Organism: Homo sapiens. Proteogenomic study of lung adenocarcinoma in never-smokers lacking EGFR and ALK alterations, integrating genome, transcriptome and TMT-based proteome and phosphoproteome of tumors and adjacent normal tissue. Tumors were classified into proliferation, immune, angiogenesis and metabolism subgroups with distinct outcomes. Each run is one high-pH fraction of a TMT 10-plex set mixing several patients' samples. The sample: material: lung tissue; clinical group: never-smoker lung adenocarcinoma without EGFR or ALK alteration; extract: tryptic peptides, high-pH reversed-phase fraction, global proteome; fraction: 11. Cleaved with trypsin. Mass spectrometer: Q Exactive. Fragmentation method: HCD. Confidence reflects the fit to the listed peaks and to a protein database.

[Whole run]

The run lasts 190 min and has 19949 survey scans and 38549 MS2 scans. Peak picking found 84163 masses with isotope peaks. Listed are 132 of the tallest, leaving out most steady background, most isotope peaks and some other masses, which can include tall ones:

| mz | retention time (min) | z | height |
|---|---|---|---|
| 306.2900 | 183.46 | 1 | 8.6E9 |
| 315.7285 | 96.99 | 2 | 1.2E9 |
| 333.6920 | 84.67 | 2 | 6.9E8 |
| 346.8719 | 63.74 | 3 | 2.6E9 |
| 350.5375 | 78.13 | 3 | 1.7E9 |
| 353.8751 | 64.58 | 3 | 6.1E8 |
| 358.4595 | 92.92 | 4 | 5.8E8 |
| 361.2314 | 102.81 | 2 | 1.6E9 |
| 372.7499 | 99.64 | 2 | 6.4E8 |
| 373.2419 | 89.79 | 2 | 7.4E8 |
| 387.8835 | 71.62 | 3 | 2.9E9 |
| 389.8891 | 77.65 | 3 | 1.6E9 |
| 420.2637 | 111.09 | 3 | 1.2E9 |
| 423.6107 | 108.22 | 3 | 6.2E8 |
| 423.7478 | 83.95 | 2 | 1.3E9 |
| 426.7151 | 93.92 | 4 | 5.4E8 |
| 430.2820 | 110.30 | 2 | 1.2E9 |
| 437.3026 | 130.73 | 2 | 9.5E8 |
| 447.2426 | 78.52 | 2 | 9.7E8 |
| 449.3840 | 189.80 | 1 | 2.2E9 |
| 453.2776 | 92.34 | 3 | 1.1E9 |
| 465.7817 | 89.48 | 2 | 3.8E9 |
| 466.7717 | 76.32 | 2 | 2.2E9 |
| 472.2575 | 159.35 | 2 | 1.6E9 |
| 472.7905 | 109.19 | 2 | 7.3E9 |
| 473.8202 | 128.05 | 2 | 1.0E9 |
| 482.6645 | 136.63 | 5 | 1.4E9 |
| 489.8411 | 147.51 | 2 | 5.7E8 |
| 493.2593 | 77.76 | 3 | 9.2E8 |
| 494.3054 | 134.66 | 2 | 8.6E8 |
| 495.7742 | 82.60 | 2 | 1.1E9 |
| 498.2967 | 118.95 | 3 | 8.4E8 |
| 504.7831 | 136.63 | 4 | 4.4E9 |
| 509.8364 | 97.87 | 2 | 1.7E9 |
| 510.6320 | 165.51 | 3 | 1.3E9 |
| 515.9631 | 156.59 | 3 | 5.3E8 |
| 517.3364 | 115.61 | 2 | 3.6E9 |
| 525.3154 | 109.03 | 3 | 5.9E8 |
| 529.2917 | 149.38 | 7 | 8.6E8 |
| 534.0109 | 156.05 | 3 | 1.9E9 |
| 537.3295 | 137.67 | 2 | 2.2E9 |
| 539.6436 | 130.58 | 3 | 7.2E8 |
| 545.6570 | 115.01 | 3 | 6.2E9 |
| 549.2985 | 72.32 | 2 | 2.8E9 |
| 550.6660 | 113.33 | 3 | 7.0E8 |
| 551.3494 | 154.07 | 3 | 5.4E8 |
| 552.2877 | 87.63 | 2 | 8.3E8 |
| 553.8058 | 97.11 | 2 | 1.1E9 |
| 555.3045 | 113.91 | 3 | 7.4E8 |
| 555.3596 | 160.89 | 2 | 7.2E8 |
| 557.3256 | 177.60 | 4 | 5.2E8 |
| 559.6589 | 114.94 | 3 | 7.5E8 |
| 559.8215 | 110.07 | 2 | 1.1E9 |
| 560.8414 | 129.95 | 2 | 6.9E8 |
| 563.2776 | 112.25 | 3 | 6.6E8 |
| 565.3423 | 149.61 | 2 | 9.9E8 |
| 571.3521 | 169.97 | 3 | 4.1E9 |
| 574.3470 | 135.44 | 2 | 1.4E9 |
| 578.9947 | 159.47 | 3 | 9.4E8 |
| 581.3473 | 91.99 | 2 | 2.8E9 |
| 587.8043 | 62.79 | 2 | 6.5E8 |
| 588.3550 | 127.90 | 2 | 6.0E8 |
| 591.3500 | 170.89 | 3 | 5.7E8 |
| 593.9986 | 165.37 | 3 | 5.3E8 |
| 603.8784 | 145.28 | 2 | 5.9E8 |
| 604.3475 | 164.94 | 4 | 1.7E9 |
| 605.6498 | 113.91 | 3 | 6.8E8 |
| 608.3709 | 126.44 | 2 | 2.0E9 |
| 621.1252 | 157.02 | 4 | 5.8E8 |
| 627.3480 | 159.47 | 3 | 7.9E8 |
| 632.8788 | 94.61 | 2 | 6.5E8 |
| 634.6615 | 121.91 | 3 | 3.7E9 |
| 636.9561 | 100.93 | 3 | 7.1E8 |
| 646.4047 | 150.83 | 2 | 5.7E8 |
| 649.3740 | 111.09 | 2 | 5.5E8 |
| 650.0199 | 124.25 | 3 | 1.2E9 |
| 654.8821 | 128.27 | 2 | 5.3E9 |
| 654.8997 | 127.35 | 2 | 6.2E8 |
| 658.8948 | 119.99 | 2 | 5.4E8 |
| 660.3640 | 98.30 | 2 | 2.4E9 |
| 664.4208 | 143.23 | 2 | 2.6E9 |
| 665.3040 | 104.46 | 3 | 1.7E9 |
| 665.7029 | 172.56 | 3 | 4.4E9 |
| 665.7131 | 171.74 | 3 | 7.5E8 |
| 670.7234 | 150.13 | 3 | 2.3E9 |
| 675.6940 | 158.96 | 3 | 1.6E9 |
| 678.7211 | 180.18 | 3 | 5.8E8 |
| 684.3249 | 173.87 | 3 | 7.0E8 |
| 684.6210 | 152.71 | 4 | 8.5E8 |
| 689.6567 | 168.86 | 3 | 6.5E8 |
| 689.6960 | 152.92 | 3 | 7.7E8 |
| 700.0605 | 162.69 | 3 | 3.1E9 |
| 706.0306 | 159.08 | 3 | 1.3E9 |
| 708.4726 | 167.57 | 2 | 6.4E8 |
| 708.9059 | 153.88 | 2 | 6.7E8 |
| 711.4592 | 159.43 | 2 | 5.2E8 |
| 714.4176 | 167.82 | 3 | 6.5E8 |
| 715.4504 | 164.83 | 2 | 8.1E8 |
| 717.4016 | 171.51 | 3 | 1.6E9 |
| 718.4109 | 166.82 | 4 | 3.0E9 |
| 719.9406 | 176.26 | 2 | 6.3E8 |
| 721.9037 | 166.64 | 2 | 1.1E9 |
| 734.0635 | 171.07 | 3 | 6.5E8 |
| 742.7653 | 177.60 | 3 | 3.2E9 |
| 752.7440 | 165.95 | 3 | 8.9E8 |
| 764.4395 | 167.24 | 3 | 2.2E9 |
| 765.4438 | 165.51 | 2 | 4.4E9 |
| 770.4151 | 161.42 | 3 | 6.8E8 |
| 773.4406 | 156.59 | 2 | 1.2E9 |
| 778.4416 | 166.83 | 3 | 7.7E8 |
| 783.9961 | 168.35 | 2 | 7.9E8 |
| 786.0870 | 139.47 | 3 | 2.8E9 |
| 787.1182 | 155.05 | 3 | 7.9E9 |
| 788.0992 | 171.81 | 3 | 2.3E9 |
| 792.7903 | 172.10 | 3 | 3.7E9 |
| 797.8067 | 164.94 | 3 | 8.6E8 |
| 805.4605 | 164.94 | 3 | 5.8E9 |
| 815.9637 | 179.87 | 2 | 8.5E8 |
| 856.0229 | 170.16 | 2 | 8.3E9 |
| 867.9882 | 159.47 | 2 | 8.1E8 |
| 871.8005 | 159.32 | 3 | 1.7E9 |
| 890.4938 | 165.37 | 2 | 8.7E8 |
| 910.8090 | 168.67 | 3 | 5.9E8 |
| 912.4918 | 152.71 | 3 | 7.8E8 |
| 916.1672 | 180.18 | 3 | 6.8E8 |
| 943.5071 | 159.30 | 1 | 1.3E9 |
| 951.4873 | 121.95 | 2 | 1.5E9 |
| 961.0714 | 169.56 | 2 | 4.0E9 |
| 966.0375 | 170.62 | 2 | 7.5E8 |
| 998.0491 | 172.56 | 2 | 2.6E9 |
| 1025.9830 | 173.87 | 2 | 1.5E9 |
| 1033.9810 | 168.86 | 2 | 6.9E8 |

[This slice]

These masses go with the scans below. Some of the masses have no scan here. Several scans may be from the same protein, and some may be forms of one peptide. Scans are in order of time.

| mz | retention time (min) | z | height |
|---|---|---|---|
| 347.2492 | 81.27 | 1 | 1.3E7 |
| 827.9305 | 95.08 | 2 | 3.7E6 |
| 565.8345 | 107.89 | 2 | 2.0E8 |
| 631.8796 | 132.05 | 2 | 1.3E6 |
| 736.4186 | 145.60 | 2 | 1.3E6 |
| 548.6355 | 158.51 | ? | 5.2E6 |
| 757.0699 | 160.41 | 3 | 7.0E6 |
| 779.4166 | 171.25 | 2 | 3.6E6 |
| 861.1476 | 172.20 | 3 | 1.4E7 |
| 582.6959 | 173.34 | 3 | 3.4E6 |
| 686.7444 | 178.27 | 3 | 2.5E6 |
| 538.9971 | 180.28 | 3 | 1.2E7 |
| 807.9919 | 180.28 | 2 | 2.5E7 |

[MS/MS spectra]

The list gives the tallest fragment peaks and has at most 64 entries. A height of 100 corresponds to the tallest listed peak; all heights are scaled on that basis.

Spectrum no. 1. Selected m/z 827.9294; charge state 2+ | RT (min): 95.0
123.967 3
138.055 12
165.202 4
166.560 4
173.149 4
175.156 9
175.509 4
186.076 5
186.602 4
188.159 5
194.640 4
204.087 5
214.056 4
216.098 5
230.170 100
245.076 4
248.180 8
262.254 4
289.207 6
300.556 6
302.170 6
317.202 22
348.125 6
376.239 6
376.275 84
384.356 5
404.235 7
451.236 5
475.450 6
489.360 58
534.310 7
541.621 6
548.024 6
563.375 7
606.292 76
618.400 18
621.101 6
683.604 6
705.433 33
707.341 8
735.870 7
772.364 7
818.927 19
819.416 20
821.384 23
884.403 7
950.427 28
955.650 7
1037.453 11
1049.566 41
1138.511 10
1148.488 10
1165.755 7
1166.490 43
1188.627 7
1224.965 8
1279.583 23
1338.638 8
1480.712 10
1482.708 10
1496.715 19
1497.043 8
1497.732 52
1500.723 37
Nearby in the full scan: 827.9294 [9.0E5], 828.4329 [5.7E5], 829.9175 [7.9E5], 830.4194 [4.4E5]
Best match: [TMT6plex]-SSSDTNESEIK[TMT6plex] (99%)
Fragment assignments:
ion	m/z
internal TN	216.10
tag ion	230.17
a1	289.21
b1	317.20
a2	376.24
y1	376.28
b2	404.24
y2	489.36
b4	606.29
y3	618.40
y4	705.43
b5	707.34
parent-H2O^2	818.93
parent-NH3^2	819.42
b6	821.38
b7	950.43
b8	1037.45
y7	1049.57
a9	1138.51
b9-H2O	1148.49
b9	1166.49
b10	1279.58

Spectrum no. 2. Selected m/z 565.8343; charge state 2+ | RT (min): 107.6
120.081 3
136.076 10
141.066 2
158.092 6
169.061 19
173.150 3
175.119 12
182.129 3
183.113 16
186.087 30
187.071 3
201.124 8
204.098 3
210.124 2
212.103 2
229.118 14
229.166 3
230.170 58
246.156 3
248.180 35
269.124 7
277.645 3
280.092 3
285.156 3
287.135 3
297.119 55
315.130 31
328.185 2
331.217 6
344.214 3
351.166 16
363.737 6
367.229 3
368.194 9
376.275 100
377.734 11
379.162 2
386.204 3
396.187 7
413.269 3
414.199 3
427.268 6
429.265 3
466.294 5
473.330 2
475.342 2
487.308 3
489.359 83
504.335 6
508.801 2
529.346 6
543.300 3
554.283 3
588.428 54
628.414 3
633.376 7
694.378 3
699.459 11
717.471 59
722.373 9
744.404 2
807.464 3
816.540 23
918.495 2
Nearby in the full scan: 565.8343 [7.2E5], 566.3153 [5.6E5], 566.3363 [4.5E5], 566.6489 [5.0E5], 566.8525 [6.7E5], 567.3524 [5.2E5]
Best match: EGQVEVLK[TMT6plex] (99%)
Fragment assignments:
ion	m/z
internal GQ-CO	158.09
b2-H2O	169.06
internal GQ	186.09
b2	187.07
internal VE-CO	201.12
internal VE	229.12
tag ion	230.17
internal GQV	285.16
a3	287.14
b3-H2O	297.12
b3	315.13
internal VEV	328.19
y1	376.28
a4	386.20
b4-H2O	396.19
b4	414.20
y2	489.36
y3	588.43
y4-H2O	699.46
y4	717.47
y5	816.54

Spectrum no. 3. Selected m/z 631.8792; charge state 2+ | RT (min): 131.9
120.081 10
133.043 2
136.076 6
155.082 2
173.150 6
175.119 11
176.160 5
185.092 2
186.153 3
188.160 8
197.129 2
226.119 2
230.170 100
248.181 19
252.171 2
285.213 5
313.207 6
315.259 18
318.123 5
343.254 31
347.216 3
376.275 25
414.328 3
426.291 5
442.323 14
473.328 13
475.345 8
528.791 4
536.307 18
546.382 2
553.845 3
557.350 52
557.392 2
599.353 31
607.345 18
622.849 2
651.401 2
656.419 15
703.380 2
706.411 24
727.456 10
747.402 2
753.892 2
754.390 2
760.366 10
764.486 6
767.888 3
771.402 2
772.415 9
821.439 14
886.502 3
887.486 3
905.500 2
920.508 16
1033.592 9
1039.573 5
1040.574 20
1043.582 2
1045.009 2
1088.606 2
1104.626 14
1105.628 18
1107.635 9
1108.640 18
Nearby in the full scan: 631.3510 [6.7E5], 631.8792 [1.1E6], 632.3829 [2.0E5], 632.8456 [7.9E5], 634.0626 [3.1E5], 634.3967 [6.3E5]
Best match: [TMT6plex]-LVDVAC[Carbamidomethyl]K[TMT6plex] (99%)
Fragment assignments:
ion	m/z
imm(C(cam))	133.04
tag ion	230.17
a1	315.26
b1	343.25
y1	376.28
a2	414.33
b2	442.32
y2	536.31
b3	557.35
y3	607.35
b4	656.42
y4	706.41
b5	727.46
y5	821.44
b6	887.49
y6	920.51

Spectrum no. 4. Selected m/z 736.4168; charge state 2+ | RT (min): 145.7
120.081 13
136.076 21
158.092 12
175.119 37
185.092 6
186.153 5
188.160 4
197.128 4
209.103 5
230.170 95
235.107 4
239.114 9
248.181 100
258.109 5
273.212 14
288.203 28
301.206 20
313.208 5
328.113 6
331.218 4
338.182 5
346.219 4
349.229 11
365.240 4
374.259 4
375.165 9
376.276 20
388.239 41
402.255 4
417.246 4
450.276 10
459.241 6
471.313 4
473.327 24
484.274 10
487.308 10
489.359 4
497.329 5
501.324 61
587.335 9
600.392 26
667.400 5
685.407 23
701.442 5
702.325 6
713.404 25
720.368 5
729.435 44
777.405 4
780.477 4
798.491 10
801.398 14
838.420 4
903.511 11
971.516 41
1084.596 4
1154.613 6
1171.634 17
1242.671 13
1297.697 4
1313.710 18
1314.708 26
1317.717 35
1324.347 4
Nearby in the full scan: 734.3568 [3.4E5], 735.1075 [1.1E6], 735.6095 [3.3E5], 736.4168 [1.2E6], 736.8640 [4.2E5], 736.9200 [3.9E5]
Best match: [TMT6plex]-ASLPSIQEELR (99%)
Fragment assignments:
ion	m/z
y1-NH3	158.09
y1	175.12
tag ion	230.17
a1	273.21
y2	288.20
b1	301.21
b2	388.24
y3	417.25
a3	473.33
b3	501.32
b5-H2O	667.40
b5	685.41
b6-H2O	780.48
b6	798.49
y8	971.52
y9	1084.60
y10-NH3	1154.61
y10	1171.63

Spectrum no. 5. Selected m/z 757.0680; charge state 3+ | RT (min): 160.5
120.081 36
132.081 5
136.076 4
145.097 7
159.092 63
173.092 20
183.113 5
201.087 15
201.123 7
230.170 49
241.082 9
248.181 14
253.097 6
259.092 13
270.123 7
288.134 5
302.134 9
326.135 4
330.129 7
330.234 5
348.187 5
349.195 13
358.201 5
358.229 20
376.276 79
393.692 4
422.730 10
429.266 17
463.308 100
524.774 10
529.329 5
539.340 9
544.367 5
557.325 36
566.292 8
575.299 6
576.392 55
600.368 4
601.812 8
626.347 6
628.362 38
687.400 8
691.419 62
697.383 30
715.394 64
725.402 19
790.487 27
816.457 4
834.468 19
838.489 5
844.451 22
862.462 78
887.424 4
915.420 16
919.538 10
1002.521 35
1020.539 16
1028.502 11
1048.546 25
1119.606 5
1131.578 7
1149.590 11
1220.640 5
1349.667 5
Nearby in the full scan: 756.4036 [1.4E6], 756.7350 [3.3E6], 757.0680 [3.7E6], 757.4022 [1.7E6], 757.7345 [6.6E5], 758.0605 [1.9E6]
Best match: [TMT6plex]-QAQASFWTAEEVDLSK[TMT6plex] selected as M+1 (99%)
Fragment assignments:
ion	m/z
imm(F)	120.08
internal TA-CO	145.10
imm(W)	159.09
internal TA	173.09
internal LS-H2O	183.11
internal AE	201.09
internal LS	201.12
tag ion	230.17
internal EE-H2O	241.08
internal EE	259.09
internal WT-H2O	270.12
internal WT	288.13
internal TAE	302.13
internal AEE	330.13
a1	330.23
b1	358.23
y1	376.28
b2	429.27
y2	463.31
a3	529.33
b3	557.33
y3	576.39
a4	600.37
b4	628.36
a5	687.40
y4	691.42
b5-H2O	697.38
b5	715.39
y5	790.49
a6	834.47
b6-H2O	844.45
b6	862.46
y6	919.54
b7	1048.55
y8	1119.61
b8-H2O	1131.58
b8	1149.59
b10	1349.67

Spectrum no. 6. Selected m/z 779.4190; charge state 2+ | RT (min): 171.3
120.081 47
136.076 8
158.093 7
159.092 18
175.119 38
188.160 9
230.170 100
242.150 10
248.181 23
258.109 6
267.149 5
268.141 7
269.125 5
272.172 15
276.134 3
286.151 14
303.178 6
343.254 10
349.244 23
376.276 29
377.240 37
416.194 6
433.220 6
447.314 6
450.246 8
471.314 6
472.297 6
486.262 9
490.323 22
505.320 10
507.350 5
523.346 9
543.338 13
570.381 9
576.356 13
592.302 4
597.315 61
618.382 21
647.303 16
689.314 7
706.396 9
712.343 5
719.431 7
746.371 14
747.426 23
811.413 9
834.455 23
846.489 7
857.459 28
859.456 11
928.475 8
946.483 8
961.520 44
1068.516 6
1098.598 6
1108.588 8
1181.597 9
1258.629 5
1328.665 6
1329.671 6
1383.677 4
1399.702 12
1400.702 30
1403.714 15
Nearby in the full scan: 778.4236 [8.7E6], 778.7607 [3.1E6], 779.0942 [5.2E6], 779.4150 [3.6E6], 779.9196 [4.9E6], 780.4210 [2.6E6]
Best match: [TMT6plex]-FLQEVDFFQR (99%)
Fragment assignments:
ion	m/z
imm(F)	120.08
y1-NH3	158.09
y1	175.12
tag ion	230.17
internal LQ	242.15
internal QE	258.11
internal FQ	276.13
y2-NH3	286.15
y2	303.18
a1	349.24
b1	377.24
y3-NH3	433.22
y3	450.25
b2	490.32
y4	597.32
b3	618.38
y5	712.34
a4	719.43
b4	747.43
y6	811.41
b5	846.49
b6	961.52
y8	1068.52
b7	1108.59
y9	1181.60

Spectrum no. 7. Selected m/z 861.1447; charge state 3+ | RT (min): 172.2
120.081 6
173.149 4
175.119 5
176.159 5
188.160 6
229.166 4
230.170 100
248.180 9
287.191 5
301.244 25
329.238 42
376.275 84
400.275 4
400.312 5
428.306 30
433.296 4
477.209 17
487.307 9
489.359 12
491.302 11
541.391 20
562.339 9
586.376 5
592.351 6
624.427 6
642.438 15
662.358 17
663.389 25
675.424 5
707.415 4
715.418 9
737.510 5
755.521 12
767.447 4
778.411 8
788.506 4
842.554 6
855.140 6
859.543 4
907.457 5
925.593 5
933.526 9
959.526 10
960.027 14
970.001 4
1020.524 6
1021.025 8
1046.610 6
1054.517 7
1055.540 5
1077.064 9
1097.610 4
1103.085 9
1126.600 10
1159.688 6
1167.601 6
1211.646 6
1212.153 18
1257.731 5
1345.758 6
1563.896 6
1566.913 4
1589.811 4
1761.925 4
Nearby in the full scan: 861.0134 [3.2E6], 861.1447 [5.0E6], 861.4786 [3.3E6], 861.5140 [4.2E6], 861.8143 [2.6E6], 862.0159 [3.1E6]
Best match: [TMT6plex]-VVLTLSTQADRLFEDATDK[TMT6plex] selected as M+1 (99%)
Fragment assignments:
ion	m/z
imm(F)	120.08
tag ion	230.17
a1	301.24
b1	329.24
y1	376.28
a2	400.31
b2	428.31
y2	491.30
b3	541.39
y3	592.35
b4-H2O	624.43
b4	642.44
y9^2	662.36
y4	663.39
b11^2	707.42
b5-H2O	737.51
b5	755.52
y5	778.41
b6	842.55
parent-NH3^3	855.14
y6	907.46
b7-H2O	925.59
b15^2	959.53
b15^2 13C	960.03
y15^2	970.00
y16^2	1020.52
y16^2 13C	1021.03
y7	1054.52
y17^2	1077.06
b18^2	1103.09
y18^2	1126.60
y8	1167.60
b10	1257.73

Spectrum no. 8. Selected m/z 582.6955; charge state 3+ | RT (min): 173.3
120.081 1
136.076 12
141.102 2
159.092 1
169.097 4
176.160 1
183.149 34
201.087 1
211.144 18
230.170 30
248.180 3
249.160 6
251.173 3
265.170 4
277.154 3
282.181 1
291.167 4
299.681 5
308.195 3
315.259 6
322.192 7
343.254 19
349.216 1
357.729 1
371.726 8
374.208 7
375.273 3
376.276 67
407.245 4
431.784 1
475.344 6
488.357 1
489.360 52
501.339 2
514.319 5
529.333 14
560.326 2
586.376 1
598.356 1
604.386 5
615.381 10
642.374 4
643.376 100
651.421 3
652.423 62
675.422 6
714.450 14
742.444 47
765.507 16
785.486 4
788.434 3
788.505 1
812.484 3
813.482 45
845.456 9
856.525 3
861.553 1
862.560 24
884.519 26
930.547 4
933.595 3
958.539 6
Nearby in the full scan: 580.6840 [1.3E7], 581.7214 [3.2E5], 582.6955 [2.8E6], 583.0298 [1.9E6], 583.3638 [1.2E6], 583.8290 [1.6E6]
Best match: [TMT6plex]-LWNVAAPLYLK[TMT6plex] (99%)
Fragment assignments:
ion	m/z
imm(Y)	136.08
internal AP-CO	141.10
imm(W)	159.09
internal AP	169.10
internal PL-CO	183.15
internal PL	211.14
tag ion	230.17
internal LY-CO	249.16
internal LY	277.15
internal APL	282.18
a1	315.26
b1	343.25
internal PLY	374.21
y1	376.28
y5^2	431.78
y2	489.36
a2	501.34
b2	529.33
a3	615.38
b3	643.38
y3	652.42
a4	714.45
b4	742.44
y4	765.51
a5	785.49
b5	813.48
a6	856.53
y5	862.56
b6	884.52
y6	933.60

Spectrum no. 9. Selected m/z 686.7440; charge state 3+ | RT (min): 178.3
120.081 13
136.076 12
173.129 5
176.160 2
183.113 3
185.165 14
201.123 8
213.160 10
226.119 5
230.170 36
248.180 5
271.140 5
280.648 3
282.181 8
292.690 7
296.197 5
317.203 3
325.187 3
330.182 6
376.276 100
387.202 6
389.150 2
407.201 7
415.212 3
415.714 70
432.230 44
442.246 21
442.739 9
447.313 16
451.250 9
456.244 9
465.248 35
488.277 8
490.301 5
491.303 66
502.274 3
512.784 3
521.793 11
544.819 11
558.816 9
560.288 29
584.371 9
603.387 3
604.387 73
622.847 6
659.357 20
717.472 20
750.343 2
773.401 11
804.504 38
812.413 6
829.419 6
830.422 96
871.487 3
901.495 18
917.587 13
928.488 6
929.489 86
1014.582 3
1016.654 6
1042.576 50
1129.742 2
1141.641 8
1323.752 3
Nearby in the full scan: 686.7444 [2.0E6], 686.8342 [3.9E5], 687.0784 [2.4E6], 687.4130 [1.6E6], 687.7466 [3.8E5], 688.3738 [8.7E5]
Best match: [TMT6plex]-SDQVNGVLVLSLLDK[TMT6plex] (99%)
Fragment assignments:
ion	m/z
internal LS-CO	173.13
internal LS-H2O	183.11
internal VL-CO	185.17
internal LS	201.12
internal VL	213.16
tag ion	230.17
internal VNG	271.14
b1	317.20
y1	376.28
b2	432.23
y2	491.30
b3	560.29
y3	604.39
b4	659.36
y4	717.47
b5	773.40
y5	804.50
b6-H2O	812.41
b6	830.42
a7	901.50
y6	917.59
b7	929.49
a8	1014.58
y7	1016.65
b8	1042.58
y8	1129.74
b9	1141.64
b11-H2O	1323.75

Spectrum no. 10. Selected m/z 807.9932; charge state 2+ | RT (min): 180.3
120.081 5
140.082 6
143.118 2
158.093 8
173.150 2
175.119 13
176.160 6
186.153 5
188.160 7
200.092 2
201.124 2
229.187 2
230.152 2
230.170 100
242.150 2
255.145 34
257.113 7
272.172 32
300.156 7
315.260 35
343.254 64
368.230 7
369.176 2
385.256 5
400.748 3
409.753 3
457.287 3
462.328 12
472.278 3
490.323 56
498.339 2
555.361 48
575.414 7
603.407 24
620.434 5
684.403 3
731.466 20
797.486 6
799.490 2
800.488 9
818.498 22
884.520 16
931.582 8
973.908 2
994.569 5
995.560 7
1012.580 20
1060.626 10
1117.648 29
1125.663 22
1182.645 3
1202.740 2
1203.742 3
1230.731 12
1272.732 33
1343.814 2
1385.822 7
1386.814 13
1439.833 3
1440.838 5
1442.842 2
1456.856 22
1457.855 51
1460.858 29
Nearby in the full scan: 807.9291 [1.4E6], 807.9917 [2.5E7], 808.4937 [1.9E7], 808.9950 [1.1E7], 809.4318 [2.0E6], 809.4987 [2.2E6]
Best match: [TMT6plex]-LFIQSLEGLLPR (99%)
Fragment assignments:
ion	m/z
imm(F)	120.08
y1-NH3	158.09
y1	175.12
internal SL	201.12
tag ion	230.17
internal IQ	242.15
y2-NH3	255.15
y2	272.17
internal LEG	300.16
a1	315.26
b1	343.25
y3-NH3	368.23
y3	385.26
a2	462.33
b2	490.32
y4	498.34
y5	555.36
a3	575.41
b3	603.41
y6	684.40
b4	731.47
y7	797.49
b5-H2O	800.49
b5	818.50
y8	884.52
b6	931.58
y9-H2O	994.57
y9-NH3	995.56
y9	1012.58
b7	1060.63
b8	1117.65
y10	1125.66
a9	1202.74
a9 13C	1203.74
b9	1230.73
y11	1272.73
b10	1343.81

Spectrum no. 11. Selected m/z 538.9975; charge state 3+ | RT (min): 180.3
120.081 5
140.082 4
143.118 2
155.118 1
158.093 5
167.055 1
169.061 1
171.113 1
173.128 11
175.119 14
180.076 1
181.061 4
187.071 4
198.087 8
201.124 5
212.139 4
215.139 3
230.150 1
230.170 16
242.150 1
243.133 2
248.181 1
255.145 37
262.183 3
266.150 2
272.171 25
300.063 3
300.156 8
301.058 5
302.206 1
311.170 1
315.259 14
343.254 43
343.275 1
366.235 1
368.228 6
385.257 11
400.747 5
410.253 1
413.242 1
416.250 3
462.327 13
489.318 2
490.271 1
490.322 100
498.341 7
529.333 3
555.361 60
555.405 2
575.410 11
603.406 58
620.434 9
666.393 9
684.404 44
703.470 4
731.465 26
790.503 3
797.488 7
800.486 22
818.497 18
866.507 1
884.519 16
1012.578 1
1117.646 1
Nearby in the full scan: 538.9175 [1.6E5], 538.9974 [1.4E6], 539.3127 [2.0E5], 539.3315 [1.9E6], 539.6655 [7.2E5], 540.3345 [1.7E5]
Same neutral mass as scan 10, in a different charge state and at about the same time. Recurring here: that scan's y2, y3, y4, y5, y6, y7, y8 and y9.
Best match: [TMT6plex]-LFIQSLEGLLPR (99%)
Fragment assignments:
ion	m/z
imm(F)	120.08
internal GL-CO	143.12
y1-NH3	158.09
internal EG-H2O	169.06
internal GL	171.11
internal SL-CO	173.13
y1	175.12
internal EG	187.07
internal SL	201.12
internal LE-CO	215.14
tag ion	230.17
internal IQ	242.15
internal LE	243.13
y2-NH3	255.15
y2	272.17
internal LEG	300.16
a1	315.26
b1	343.25
y3-NH3	368.23
y3	385.26
internal LEGL	413.24
a2	462.33
b2	490.32
y4	498.34
y5	555.36
a3	575.41
b3	603.41
y6-H2O	666.39
y6	684.40
a4	703.47
b4	731.47
a5	790.50
y7	797.49
b5-H2O	800.49
b5	818.50
y8-H2O	866.51
y8	884.52
y9	1012.58
b8	1117.65

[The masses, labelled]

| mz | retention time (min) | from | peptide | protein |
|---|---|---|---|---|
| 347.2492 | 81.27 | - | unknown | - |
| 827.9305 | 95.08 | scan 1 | [TMT6plex]-SSSDTNESEIK[TMT6plex] | RRM2B |
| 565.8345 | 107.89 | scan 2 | EGQVEVLK[TMT6plex] | CAVIN1 |
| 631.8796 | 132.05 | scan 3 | [TMT6plex]-LVDVAC[Carbamidomethyl]K[TMT6plex] | INTS4 (or a close relative) |
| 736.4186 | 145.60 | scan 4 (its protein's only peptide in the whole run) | [TMT6plex]-ASLPSIQEELR | GON4L (or a close relative) (rests on one peptide) |
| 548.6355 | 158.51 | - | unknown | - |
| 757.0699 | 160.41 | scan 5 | [TMT6plex]-QAQASFWTAEEVDLSK[TMT6plex] selected as M+1 | RRM2B |
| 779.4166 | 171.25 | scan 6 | [TMT6plex]-FLQEVDFFQR | INTS4 |
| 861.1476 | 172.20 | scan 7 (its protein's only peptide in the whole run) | [TMT6plex]-VVLTLSTQADRLFEDATDK[TMT6plex] selected as M+1 | ARFGEF3 (rests on one peptide) |
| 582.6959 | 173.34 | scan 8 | [TMT6plex]-LWNVAAPLYLK[TMT6plex] | INTS4 |
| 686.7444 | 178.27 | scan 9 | [TMT6plex]-SDQVNGVLVLSLLDK[TMT6plex] | CAVIN1 |
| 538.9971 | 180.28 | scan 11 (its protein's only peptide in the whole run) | [TMT6plex]-LFIQSLEGLLPR | ARFGEF3 (rests on one peptide) |
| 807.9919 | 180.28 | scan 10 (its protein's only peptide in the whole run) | [TMT6plex]-LFIQSLEGLLPR | ARFGEF3 (rests on one peptide) |

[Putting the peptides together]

- Scans 1 and 5: 2 peptides of Ribonucleoside-diphosphate reductase subunit M2 B (RRM2B, Q7LG56). These scans cover residues 18-28 and 58-73 of its 351 residues.
- Scans 2 and 9: 2 peptides of Caveolae-associated protein 1 (CAVIN1, Q6NZI2). These scans cover residues 46-60 and 330-337 of its 390 residues.
- Scans 3, 6 and 8: 3 peptides of Integrator complex subunit 4 (INTS4, Q96HW7). These scans cover residues 151-157, 678-688 and 754-763 of its 963 residues. 1 of the peptides could also come from a close relative.
- Scans 7, 10 and 11: 2 peptides of Brefeldin A-inhibited guanine nucleotide-exchange protein 3 (ARFGEF3, Q5TH69). These scans cover residues 675-686 and 1113-1131 of its 2177 residues.